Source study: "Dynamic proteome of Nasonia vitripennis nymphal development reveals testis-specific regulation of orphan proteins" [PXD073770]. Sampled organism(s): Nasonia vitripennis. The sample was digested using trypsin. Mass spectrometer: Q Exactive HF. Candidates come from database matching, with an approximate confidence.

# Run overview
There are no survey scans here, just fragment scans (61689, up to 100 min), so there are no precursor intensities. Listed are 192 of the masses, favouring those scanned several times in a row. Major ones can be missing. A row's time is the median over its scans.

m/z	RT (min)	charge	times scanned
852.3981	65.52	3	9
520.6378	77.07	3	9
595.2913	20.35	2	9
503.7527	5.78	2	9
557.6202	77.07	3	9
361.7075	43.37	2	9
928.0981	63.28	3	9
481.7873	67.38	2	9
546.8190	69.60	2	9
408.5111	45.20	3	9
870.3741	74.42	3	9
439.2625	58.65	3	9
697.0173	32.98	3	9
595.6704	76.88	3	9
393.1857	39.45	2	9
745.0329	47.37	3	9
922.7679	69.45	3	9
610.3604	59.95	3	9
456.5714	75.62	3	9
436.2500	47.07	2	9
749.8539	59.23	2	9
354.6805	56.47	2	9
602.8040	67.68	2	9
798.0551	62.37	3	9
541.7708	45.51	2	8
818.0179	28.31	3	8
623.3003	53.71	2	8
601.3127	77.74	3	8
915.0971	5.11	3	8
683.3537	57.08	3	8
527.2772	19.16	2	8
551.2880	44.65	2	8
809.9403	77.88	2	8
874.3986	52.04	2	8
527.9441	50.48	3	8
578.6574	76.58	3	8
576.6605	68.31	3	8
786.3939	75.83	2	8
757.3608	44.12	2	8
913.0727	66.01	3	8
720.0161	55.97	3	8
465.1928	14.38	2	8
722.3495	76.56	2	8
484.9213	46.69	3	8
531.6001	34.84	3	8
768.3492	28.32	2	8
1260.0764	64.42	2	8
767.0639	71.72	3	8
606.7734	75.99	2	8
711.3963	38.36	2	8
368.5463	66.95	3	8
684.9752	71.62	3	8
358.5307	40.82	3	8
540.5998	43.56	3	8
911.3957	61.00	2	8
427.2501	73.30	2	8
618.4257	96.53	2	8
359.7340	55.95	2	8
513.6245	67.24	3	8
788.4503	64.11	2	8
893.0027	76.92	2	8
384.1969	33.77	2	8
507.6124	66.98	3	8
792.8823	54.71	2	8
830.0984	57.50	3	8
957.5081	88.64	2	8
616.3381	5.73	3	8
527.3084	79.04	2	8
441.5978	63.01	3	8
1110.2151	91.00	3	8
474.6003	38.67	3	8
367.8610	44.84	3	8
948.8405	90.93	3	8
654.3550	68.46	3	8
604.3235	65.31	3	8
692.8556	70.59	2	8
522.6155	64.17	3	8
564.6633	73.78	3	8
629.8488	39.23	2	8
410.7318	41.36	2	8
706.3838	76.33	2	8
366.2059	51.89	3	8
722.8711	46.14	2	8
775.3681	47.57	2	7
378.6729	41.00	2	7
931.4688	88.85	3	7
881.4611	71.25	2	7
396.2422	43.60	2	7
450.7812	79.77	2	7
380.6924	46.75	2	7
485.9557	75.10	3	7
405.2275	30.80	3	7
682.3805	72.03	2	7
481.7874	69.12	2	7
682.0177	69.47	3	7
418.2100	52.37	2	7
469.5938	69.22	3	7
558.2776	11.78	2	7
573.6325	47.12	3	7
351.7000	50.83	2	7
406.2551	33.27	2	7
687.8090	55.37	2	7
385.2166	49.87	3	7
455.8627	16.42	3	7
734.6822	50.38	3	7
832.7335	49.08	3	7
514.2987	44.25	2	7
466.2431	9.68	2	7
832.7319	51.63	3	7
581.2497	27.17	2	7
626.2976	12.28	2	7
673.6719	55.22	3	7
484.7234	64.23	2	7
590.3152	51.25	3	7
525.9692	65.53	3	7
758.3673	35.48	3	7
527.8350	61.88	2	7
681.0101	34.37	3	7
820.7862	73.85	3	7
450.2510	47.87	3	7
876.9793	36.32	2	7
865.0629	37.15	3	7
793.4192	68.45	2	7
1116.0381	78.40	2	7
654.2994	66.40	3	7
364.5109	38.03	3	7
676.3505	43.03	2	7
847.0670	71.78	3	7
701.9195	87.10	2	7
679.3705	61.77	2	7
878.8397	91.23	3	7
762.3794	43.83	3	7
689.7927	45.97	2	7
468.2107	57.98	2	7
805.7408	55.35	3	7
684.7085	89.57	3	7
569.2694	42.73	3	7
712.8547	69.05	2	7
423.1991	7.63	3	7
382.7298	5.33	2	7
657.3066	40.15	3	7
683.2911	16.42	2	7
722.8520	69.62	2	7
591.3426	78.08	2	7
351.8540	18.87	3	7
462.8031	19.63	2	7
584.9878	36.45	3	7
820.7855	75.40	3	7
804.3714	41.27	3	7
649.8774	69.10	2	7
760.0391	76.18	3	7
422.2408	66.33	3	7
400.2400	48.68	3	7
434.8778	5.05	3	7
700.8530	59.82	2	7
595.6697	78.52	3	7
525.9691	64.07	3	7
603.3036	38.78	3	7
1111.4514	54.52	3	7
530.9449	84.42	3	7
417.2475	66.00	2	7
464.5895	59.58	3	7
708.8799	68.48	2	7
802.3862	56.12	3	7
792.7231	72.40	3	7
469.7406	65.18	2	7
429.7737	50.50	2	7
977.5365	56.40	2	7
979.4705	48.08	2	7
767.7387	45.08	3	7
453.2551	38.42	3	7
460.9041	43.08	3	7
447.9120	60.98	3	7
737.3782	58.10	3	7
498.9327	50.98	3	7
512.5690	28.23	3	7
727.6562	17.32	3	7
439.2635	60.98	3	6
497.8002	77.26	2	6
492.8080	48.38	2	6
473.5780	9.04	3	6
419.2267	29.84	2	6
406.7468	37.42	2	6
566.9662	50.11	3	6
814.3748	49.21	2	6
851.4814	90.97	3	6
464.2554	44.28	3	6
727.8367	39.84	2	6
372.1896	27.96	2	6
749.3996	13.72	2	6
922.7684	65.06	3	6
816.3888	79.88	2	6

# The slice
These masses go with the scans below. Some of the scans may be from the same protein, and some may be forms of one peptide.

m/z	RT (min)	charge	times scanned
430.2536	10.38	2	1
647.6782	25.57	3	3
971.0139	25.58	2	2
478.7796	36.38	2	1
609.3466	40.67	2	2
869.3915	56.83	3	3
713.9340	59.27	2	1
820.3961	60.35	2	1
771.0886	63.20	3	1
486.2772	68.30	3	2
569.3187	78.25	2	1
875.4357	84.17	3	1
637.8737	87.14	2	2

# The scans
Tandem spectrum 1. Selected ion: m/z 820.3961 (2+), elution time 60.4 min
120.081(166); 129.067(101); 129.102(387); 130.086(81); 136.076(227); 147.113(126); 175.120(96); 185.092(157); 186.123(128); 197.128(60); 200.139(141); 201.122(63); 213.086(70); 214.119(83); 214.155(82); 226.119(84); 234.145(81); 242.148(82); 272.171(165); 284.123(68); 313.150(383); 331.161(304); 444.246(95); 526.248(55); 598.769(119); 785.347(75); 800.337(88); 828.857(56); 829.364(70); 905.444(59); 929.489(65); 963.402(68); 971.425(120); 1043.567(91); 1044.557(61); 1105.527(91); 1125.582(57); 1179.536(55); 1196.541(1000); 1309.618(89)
Candidate peptides:
1. TTQIPQWC(+57.02)VEYSK - firm
Fragment ions:
120.081(166) n/a; 129.067(101) n/a; 129.102(387) y1-H2O; 130.086(81) y1-NH3; 136.076(227) immonium Y; 147.113(126) y1; 175.120(96) n/a; 185.092(157) b2-H2O; 186.123(128) n/a; 197.128(60) n/a; 200.139(141) n/a; 201.122(63) n/a; 213.086(70) n/a; 214.119(83) n/a; 214.155(82) int(QI-CO); 226.119(84) int(PQ); 234.145(81) y2; 242.148(82) int(QI); 272.171(165) n/a; 284.123(68) n/a; 313.150(383) b3-H2O; 331.161(304) b3; 444.246(95) b4; 526.248(55) y4; 598.769(119) y9++; 785.347(75) y6; 800.337(88) int(PQWC(+57.02)VE); 828.857(56) n/a; 829.364(70) n/a; 905.444(59) n/a; 929.489(65) n/a; 963.402(68) n/a; 971.425(120) y7; 1043.567(91) n/a; 1044.557(61) n/a; 1105.527(91) n/a; 1125.582(57) n/a; 1179.536(55) n/a; 1196.541(1000) y9; 1309.618(89) y10

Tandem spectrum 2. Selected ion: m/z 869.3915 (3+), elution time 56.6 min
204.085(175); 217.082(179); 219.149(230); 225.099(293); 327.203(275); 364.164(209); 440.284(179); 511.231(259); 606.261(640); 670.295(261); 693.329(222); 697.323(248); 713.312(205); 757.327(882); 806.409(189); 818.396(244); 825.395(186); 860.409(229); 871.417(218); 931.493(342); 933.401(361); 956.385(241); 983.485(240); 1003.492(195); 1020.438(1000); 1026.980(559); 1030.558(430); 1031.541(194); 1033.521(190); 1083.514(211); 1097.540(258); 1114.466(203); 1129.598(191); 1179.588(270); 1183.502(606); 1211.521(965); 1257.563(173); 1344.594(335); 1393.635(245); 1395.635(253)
Candidate peptides: unassigned

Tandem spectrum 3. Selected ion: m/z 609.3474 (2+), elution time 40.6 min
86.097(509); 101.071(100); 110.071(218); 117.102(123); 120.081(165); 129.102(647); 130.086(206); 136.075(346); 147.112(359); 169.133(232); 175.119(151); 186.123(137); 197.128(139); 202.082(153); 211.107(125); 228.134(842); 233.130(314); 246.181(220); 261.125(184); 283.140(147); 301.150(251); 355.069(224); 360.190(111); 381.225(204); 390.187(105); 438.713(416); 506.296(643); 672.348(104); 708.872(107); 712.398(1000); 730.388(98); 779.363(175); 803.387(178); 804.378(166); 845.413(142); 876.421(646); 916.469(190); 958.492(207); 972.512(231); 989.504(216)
Candidate peptides:
1. RIEVVDPYVK - good
Fragment ions:
86.097(509) immonium L/I; 101.071(100) n/a; 110.071(218) n/a; 117.102(123) n/a; 120.081(165) n/a; 129.102(647) y1-H2O; 130.086(206) y1-NH3; 136.075(346) immonium Y; 147.112(359) y1; 169.133(232) n/a; 175.119(151) n/a; 186.123(137) n/a; 197.128(139) n/a; 202.082(153) n/a; 211.107(125) n/a; 228.134(842) n/a; 233.130(314) n/a; 246.181(220) y2; 261.125(184) n/a; 283.140(147) n/a; 301.150(251) n/a; 355.069(224) n/a; 360.190(111) int(PYV); 381.225(204) b3-H2O; 390.187(105) n/a; 438.713(416) n/a; 506.296(643) y4; 672.348(104) n/a; 708.872(107) n/a; 712.398(1000) b6; 730.388(98) n/a; 779.363(175) n/a; 803.387(178) n/a; 804.378(166) n/a; 845.413(142) n/a; 876.421(646) n/a; 916.469(190) n/a; 958.492(207) n/a; 972.512(231) b8; 989.504(216) n/a
Probably co-isolated: NSVIMSGFPHK (2+), giving 202.082 b2; 301.150 b3; 672.348 y6; 803.387 y7; 916.469 y8

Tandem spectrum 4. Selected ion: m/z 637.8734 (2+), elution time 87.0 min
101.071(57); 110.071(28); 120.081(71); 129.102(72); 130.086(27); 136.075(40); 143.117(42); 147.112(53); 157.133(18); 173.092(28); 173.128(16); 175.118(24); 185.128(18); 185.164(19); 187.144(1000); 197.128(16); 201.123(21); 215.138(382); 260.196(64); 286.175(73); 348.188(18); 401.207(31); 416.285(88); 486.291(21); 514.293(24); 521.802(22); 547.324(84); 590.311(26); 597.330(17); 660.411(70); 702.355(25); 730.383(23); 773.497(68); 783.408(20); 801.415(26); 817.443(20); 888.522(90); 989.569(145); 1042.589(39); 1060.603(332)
Candidate peptides:
1. TLATDLLMGVLK - firm
Fragment ions:
101.071(57) n/a; 110.071(28) n/a; 120.081(71) n/a; 129.102(72) y1-H2O; 130.086(27) y1-NH3; 136.075(40) n/a; 143.117(42) n/a; 147.112(53) y1; 157.133(18) int(LA-CO); 173.092(28) int(AT); 173.128(16) n/a; 175.118(24) n/a; 185.128(18) int(LA); 185.164(19) n/a; 187.144(1000) a2; 197.128(16) b2-H2O; 201.123(21) n/a; 215.138(382) b2; 260.196(64) y2; 286.175(73) b3; 348.188(18) n/a; 401.207(31) n/a; 416.285(88) y4; 486.291(21) n/a; 514.293(24) n/a; 521.802(22) y10-H2O++; 547.324(84) y5; 590.311(26) n/a; 597.330(17) n/a; 660.411(70) y6; 702.355(25) n/a; 730.383(23) n/a; 773.497(68) y7; 783.408(20) n/a; 801.415(26) n/a; 817.443(20) n/a; 888.522(90) y8; 989.569(145) y9; 1042.589(39) y10-H2O; 1060.603(332) y10
Probably co-isolated: AAVANAVVETAVNIIESNK (3+), giving 348.188 y3; 590.311 y5; 597.330 b7; 817.443 y7

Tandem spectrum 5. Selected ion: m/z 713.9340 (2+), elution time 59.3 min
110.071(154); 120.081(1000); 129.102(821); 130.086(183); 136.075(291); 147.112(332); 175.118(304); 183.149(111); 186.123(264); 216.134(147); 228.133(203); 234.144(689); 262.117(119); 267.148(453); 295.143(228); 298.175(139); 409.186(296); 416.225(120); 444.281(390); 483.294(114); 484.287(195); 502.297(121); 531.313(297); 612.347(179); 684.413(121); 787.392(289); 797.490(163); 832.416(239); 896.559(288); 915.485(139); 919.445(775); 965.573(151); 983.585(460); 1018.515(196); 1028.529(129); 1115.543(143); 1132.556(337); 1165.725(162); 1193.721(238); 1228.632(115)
Candidate peptides:
1. VRVESLLVSPISK - firm
Fragment ions:
110.071(154) n/a; 120.081(1000) n/a; 129.102(821) y1-H2O; 130.086(183) y1-NH3; 136.075(291) n/a; 147.112(332) y1; 175.118(304) n/a; 183.149(111) n/a; 186.123(264) n/a; 216.134(147) y2-H2O; 228.133(203) n/a; 234.144(689) y2; 262.117(119) n/a; 267.148(453) n/a; 295.143(228) n/a; 298.175(139) int(SPI); 409.186(296) n/a; 416.225(120) n/a; 444.281(390) y4; 483.294(114) b9-H2O++; 484.287(195) b4; 502.297(121) n/a; 531.313(297) y5; 612.347(179) n/a; 684.413(121) n/a; 787.392(289) n/a; 797.490(163) b7; 832.416(239) n/a; 896.559(288) b8; 915.485(139) n/a; 919.445(775) n/a; 965.573(151) b9-H2O; 983.585(460) b9; 1018.515(196) n/a; 1028.529(129) n/a; 1115.543(143) n/a; 1132.556(337) n/a; 1165.725(162) a11; 1193.721(238) b11; 1228.632(115) n/a

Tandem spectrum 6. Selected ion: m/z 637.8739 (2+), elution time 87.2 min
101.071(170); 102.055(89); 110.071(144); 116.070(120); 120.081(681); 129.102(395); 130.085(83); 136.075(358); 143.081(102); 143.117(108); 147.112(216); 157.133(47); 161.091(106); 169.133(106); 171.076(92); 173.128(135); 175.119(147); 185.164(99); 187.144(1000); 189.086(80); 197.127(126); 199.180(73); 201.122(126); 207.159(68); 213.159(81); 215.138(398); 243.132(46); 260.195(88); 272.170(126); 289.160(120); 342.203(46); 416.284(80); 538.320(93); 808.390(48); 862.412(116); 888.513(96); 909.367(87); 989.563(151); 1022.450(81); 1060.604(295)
Same precursor as scan 4 and at about the same time. The peaks in common include that scan's b2, y1, y2, y4, y8, y9 and y10.
Candidate peptides:
1. TLATDLLMGVLK - firm
Fragment ions:
101.071(170) n/a; 102.055(89) n/a; 110.071(144) n/a; 116.070(120) n/a; 120.081(681) n/a; 129.102(395) y1-H2O; 130.085(83) y1-NH3; 136.075(358) n/a; 143.081(102) n/a; 143.117(108) n/a; 147.112(216) y1; 157.133(47) n/a; 161.091(106) n/a; 169.133(106) n/a; 171.076(92) n/a; 173.128(135) n/a; 175.119(147) n/a; 185.164(99) n/a; 187.144(1000) a2; 189.086(80) n/a; 197.127(126) b2-H2O; 199.180(73) n/a; 201.122(126) n/a; 207.159(68) n/a; 213.159(81) n/a; 215.138(398) b2; 243.132(46) n/a; 260.195(88) y2; 272.170(126) n/a; 289.160(120) n/a; 342.203(46) int(DLL); 416.284(80) y4; 538.320(93) n/a; 808.390(48) n/a; 862.412(116) n/a; 888.513(96) y8; 909.367(87) n/a; 989.563(151) y9; 1022.450(81) n/a; 1060.604(295) y10

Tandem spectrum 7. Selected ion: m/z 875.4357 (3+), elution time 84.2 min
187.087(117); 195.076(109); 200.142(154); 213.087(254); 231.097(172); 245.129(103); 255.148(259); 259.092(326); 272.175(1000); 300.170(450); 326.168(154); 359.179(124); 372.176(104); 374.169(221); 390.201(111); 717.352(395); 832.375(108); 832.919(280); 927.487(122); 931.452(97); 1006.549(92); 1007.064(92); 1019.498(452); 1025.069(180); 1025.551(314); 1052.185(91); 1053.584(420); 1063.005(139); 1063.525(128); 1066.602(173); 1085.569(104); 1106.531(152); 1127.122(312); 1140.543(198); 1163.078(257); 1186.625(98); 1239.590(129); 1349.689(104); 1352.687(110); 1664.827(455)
Candidate peptides: no peptide assigned

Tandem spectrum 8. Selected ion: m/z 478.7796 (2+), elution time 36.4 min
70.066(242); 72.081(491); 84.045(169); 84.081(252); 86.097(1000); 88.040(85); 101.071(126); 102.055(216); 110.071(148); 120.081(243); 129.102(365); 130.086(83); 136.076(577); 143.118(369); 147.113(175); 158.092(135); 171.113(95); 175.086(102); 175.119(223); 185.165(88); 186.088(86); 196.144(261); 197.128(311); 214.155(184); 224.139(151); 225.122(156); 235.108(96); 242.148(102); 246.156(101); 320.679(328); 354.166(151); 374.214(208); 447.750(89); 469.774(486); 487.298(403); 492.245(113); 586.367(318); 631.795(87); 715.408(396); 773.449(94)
Candidate peptides:
1. QLEVIQAR - firm
Fragment ions:
70.066(242) n/a; 72.081(491) immonium V; 84.045(169) immonium E-H2O; 84.081(252) n/a; 86.097(1000) immonium L/I; 88.040(85) n/a; 101.071(126) a1; 102.055(216) immonium E; 110.071(148) n/a; 120.081(243) n/a; 129.102(365) n/a; 130.086(83) n/a; 136.076(577) n/a; 143.118(369) n/a; 147.113(175) n/a; 158.092(135) y1-NH3; 171.113(95) n/a; 175.086(102) n/a; 175.119(223) y1; 185.165(88) n/a; 186.088(86) n/a; 196.144(261) n/a; 197.128(311) n/a; 214.155(184) a2; 224.139(151) b2-H2O; 225.122(156) b2-NH3; 235.108(96) n/a; 242.148(102) b2; 246.156(101) y2; 320.679(328) n/a; 354.166(151) b3-NH3; 374.214(208) y3; 447.750(89) n/a; 469.774(486) p-H2O++; 487.298(403) y4; 492.245(113) n/a; 586.367(318) y5; 631.795(87) n/a; 715.408(396) y6; 773.449(94) n/a

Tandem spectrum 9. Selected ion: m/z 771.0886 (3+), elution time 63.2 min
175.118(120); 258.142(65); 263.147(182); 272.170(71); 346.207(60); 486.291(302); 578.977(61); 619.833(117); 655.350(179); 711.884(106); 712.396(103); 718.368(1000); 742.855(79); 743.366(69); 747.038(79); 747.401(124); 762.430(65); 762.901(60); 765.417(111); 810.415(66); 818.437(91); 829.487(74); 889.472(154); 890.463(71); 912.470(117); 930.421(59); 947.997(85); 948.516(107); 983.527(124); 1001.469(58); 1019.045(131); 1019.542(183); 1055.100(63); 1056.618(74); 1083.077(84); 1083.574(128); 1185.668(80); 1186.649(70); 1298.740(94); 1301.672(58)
Candidate peptides:
1. RRPDGTIVNSAAAIASTAAAAAQK - good
Fragment ions:
175.118(120) n/a; 258.142(65) y2-NH3; 263.147(182) b4++; 272.170(71) n/a; 346.207(60) y3; 486.291(302) n/a; 578.977(61) n/a; 619.833(117) b12++; 655.350(179) b13++; 711.884(106) b14++; 712.396(103) n/a; 718.368(1000) n/a; 742.855(79) n/a; 743.366(69) n/a; 747.038(79) n/a; 747.401(124) b15++; 762.430(65) n/a; 762.901(60) n/a; 765.417(111) p-NH3+++; 810.415(66) n/a; 818.437(91) y9; 829.487(74) n/a; 889.472(154) y10; 890.463(71) n/a; 912.470(117) n/a; 930.421(59) n/a; 947.997(85) b20++; 948.516(107) n/a; 983.527(124) b21++; 1001.469(58) n/a; 1019.045(131) b22++; 1019.542(183) b22++ M+1; 1055.100(63) n/a; 1056.618(74) n/a; 1083.077(84) b23++; 1083.574(128) b23++ M+1; 1185.668(80) n/a; 1186.649(70) n/a; 1298.740(94) n/a; 1301.672(58) n/a

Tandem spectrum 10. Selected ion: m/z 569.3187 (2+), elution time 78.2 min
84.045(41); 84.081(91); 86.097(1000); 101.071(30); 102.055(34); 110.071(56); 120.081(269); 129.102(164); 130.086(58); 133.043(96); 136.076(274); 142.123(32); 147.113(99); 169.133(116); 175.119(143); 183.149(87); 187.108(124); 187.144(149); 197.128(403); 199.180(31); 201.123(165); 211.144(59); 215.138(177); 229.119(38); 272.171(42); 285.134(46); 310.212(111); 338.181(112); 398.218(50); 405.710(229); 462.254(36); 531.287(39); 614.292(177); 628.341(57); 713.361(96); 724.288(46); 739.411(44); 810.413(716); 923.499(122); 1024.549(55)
Candidate peptides:
1. ITLPVFEYR - firm
Fragment ions:
84.045(41) immonium E-H2O; 84.081(91) n/a; 86.097(1000) immonium L/I; 101.071(30) n/a; 102.055(34) immonium E; 110.071(56) n/a; 120.081(269) immonium F; 129.102(164) n/a; 130.086(58) n/a; 133.043(96) n/a; 136.076(274) immonium Y; 142.123(32) n/a; 147.113(99) n/a; 169.133(116) n/a; 175.119(143) y1; 183.149(87) int(LP-CO); 187.108(124) n/a; 187.144(149) a2; 197.128(403) b2-H2O; 199.180(31) n/a; 201.123(165) n/a; 211.144(59) int(LP); 215.138(177) b2; 229.119(38) n/a; 272.171(42) n/a; 285.134(46) n/a; 310.212(111) b3-H2O; 338.181(112) y2; 398.218(50) n/a; 405.710(229) y6++; 462.254(36) y7++; 531.287(39) n/a; 614.292(177) y4; 628.341(57) n/a; 713.361(96) y5; 724.288(46) n/a; 739.411(44) n/a; 810.413(716) y6; 923.499(122) y7; 1024.549(55) y8

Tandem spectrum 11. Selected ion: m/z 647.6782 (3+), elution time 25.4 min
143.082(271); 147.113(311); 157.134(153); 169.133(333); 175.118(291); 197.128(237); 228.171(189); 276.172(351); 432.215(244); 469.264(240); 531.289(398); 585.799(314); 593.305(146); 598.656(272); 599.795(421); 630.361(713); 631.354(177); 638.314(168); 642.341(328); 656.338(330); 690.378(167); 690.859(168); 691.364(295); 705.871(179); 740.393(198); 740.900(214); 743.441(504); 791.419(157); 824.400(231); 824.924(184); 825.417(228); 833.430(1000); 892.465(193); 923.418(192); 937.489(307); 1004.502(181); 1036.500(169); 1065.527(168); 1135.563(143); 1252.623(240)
Candidate peptides:
1. FKGEVKAEDGHLVVNGNK - firm
Fragment ions:
143.082(271) n/a; 147.113(311) y1; 157.134(153) n/a; 169.133(333) n/a; 175.118(291) n/a; 197.128(237) n/a; 228.171(189) int(VK); 276.172(351) b2; 432.215(244) y4; 469.264(240) y9++; 531.289(398) y5; 585.799(314) n/a; 593.305(146) n/a; 598.656(272) y17+++; 599.795(421) b11++; 630.361(713) y6; 631.354(177) n/a; 638.314(168) n/a; 642.341(328) n/a; 656.338(330) b12++; 690.378(167) n/a; 690.859(168) y13++; 691.364(295) n/a; 705.871(179) b13++; 740.393(198) y14++; 740.900(214) y14++ M+1; 743.441(504) y7; 791.419(157) n/a; 824.400(231) n/a; 824.924(184) y16-NH3++; 825.417(228) n/a; 833.430(1000) y16++; 892.465(193) n/a; 923.418(192) n/a; 937.489(307) n/a; 1004.502(181) b9; 1036.500(169) n/a; 1065.527(168) n/a; 1135.563(143) n/a; 1252.623(240) y12

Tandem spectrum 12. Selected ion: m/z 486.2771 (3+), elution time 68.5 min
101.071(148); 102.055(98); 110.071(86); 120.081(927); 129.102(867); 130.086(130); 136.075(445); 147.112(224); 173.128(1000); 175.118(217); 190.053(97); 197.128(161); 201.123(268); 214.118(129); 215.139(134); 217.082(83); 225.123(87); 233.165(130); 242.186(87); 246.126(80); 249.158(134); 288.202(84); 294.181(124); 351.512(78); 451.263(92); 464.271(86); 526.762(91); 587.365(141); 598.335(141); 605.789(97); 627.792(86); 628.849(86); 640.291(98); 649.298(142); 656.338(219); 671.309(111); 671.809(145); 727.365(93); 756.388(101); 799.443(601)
Candidate peptides:
1. TVTDIKPDWLLR - firm
Fragment ions:
101.071(148) n/a; 102.055(98) n/a; 110.071(86) n/a; 120.081(927) n/a; 129.102(867) n/a; 130.086(130) n/a; 136.075(445) n/a; 147.112(224) n/a; 173.128(1000) a2; 175.118(217) y1; 190.053(97) n/a; 197.128(161) n/a; 201.123(268) b2; 214.118(129) n/a; 215.139(134) n/a; 217.082(83) n/a; 225.123(87) n/a; 233.165(130) n/a; 242.186(87) n/a; 246.126(80) n/a; 249.158(134) n/a; 288.202(84) y2; 294.181(124) n/a; 351.512(78) n/a; 451.263(92) n/a; 464.271(86) y7++; 526.762(91) n/a; 587.365(141) y4; 598.335(141) n/a; 605.789(97) n/a; 627.792(86) n/a; 628.849(86) y10++; 640.291(98) n/a; 649.298(142) n/a; 656.338(219) n/a; 671.309(111) n/a; 671.809(145) n/a; 727.365(93) n/a; 756.388(101) n/a; 799.443(601) y6

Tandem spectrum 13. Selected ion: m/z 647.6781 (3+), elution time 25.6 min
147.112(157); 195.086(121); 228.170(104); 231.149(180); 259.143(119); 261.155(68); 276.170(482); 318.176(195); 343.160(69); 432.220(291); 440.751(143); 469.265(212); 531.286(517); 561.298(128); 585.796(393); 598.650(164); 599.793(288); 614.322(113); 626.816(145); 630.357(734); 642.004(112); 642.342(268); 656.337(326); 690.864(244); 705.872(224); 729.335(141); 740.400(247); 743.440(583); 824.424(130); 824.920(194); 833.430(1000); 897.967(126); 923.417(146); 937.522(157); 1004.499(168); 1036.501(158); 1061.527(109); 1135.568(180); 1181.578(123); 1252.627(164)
Same precursor as scan 11 and at about the same time. Shared peaks include that scan's y6, y7, y9++, y12, y13++, y14++, y16++ and y17+++.
Candidate peptides:
1. FKGEVKAEDGHLVVNGNK - firm
Fragment ions:
147.112(157) y1; 195.086(121) int(GH); 228.170(104) int(VK); 231.149(180) n/a; 259.143(119) b2-NH3; 261.155(68) y2; 276.170(482) b2; 318.176(195) y3; 343.160(69) n/a; 432.220(291) y4; 440.751(143) y8++; 469.265(212) y9++; 531.286(517) y5; 561.298(128) b5; 585.796(393) n/a; 598.650(164) y17+++; 599.793(288) b11++; 614.322(113) n/a; 626.816(145) y12++; 630.357(734) y6; 642.004(112) p-NH3+++; 642.342(268) n/a; 656.337(326) b12++; 690.864(244) y13++; 705.872(224) b13++; 729.335(141) n/a; 740.400(247) y14++; 743.440(583) y7; 824.424(130) y16-H2O++; 824.920(194) y16-NH3++; 833.430(1000) y16++; 897.967(126) b17++; 923.417(146) n/a; 937.522(157) y9; 1004.499(168) b9; 1036.501(158) n/a; 1061.527(109) b10; 1135.568(180) n/a; 1181.578(123) y11; 1252.627(164) y12

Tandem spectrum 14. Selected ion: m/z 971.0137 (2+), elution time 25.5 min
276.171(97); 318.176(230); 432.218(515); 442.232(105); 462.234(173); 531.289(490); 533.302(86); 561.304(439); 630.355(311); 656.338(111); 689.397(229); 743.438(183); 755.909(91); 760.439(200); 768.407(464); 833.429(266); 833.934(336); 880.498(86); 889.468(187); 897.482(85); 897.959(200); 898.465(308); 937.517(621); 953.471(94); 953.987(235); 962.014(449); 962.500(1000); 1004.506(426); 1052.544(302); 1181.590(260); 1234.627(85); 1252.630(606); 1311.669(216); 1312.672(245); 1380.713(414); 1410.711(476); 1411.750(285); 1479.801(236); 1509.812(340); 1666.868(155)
The same neutral mass as scan 11, in a different charge state and at about the same time. Shared peaks include scan 11's b9, b12++, y4, y5, y6, y7, y12 and y16++.
Candidate peptides:
1. FKGEVKAEDGHLVVNGNK - firm
Fragment ions:
276.171(97) b2; 318.176(230) y3; 432.218(515) y4; 442.232(105) n/a; 462.234(173) b4; 531.289(490) y5; 533.302(86) n/a; 561.304(439) b5; 630.355(311) y6; 656.338(111) b12++; 689.397(229) b6; 743.438(183) y7; 755.909(91) n/a; 760.439(200) b7; 768.407(464) n/a; 833.429(266) y16++; 833.934(336) y16++ M+1; 880.498(86) y8; 889.468(187) b8; 897.482(85) y17++; 897.959(200) b17++; 898.465(308) b17++ M+1; 937.517(621) y9; 953.471(94) n/a; 953.987(235) n/a; 962.014(449) p-H2O++; 962.500(1000) p-NH3++; 1004.506(426) b9; 1052.544(302) y10; 1181.590(260) y11; 1234.627(85) y12-H2O; 1252.630(606) y12; 1311.669(216) b12; 1312.672(245) b12 M+1; 1380.713(414) y13; 1410.711(476) n/a; 1411.750(285) n/a; 1479.801(236) y14; 1509.812(340) b14; 1666.868(155) n/a

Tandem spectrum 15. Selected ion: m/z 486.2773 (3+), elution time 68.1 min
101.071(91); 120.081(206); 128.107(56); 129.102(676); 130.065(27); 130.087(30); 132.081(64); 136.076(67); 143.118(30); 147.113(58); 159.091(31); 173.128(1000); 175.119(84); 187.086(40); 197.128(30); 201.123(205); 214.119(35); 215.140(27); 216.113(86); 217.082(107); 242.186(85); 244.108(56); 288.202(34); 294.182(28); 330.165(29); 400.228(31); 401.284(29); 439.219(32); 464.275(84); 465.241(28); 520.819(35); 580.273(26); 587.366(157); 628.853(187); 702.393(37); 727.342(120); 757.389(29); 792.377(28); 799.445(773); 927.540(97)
Same precursor as scan 12 and at about the same time. The peaks in common include scan 12's b2, y1, y2, y4, y6, y7++ and y10++.
Candidate peptides:
1. TVTDIKPDWLLR - firm
Fragment ions:
101.071(91) n/a; 120.081(206) n/a; 128.107(56) n/a; 129.102(676) n/a; 130.065(27) n/a; 130.087(30) n/a; 132.081(64) n/a; 136.076(67) n/a; 143.118(30) n/a; 147.113(58) n/a; 159.091(31) immonium W; 173.128(1000) a2; 175.119(84) y1; 187.086(40) n/a; 197.128(30) n/a; 201.123(205) b2; 214.119(35) n/a; 215.140(27) n/a; 216.113(86) n/a; 217.082(107) int(TD); 242.186(85) int(IK); 244.108(56) n/a; 288.202(34) y2; 294.182(28) n/a; 330.165(29) int(TDI); 400.228(31) y6++; 401.284(29) y3; 439.219(32) n/a; 464.275(84) y7++; 465.241(28) n/a; 520.819(35) y8++; 580.273(26) n/a; 587.366(157) y4; 628.853(187) y10++; 702.393(37) y5; 727.342(120) n/a; 757.389(29) n/a; 792.377(28) n/a; 799.445(773) y6; 927.540(97) y7

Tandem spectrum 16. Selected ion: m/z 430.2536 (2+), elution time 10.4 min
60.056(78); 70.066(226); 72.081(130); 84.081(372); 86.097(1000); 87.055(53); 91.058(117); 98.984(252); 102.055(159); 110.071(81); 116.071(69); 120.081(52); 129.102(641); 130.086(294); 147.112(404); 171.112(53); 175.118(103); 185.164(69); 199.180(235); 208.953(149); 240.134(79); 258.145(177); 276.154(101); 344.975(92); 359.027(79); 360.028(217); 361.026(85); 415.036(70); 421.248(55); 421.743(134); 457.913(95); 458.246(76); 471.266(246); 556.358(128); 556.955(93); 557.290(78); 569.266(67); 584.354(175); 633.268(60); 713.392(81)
Candidate peptides:
1. KGRELEK - tentative
2. GRGSLLEK - speculative
Another sequence also explains some of the peaks.
Fragment ions for the leading candidate:
60.056(78) n/a; 70.066(226) n/a; 72.081(130) n/a; 84.081(372) immonium K-NH3; 86.097(1000) immonium L/I; 87.055(53) n/a; 91.058(117) n/a; 98.984(252) n/a; 102.055(159) immonium E; 110.071(81) n/a; 116.071(69) n/a; 120.081(52) n/a; 129.102(641) y1-H2O; 130.086(294) y1-NH3; 147.112(404) y1; 171.112(53) n/a; 175.118(103) n/a; 185.164(69) n/a; 199.180(235) n/a; 208.953(149) n/a; 240.134(79) n/a; 258.145(177) y2-H2O; 276.154(101) y2; 344.975(92) n/a; 359.027(79) n/a; 360.028(217) n/a; 361.026(85) n/a; 415.036(70) n/a; 421.248(55) p-H2O++; 421.743(134) p-NH3++; 457.913(95) n/a; 458.246(76) n/a; 471.266(246) b4; 556.358(128) a5; 556.955(93) n/a; 557.290(78) n/a; 569.266(67) n/a; 584.354(175) b5; 633.268(60) n/a; 713.392(81) b6

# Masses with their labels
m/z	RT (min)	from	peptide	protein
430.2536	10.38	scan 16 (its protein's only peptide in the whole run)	KGRELEK (only a guess)	Probable ribosome biogenesis protein RLP24 (A0A7M7G4I2), if the peptide is right (rests on one peptide)
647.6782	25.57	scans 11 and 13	FKGEVKAEDGHLVVNGNK	Glyceraldehyde-3-phosphate dehydrogenase (A0A7M7QU19)
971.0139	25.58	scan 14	FKGEVKAEDGHLVVNGNK	Glyceraldehyde-3-phosphate dehydrogenase (A0A7M7QU19)
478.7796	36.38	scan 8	QLEVIQAR	RNA helicase (A0A7M7IVC4)
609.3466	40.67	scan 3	RIEVVDPYVK	RNA helicase (A0A7M7IVC4)
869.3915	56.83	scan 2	unknown	-
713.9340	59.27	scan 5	VRVESLLVSPISK	RNA helicase (A0A7M7IVC4)
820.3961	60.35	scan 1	TTQIPQWC(+57.02)VEYSK	RNA helicase (A0A7M7IVC4)
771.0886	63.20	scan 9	RRPDGTIVNSAAAIASTAAAAAQK	RNA helicase (A0A7M7IVC4)
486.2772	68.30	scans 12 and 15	TVTDIKPDWLLR	RNA helicase (A0A7M7IVC4)
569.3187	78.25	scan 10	ITLPVFEYR	RNA helicase (A0A7M7IVC4)
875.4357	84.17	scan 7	unknown	-
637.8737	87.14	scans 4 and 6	TLATDLLMGVLK	RNA helicase (A0A7M7IVC4)

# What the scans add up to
- Scans 1, 3, 4, 5, 6, 8, 9, 10, 12 and 15: 8 peptides of RNA helicase (100124197, A0A7M7IVC4). These scans cover residues 5-38, 63-71, 95-107, 192-203, 377-389, 675-686 and 705-712 of its 722 residues.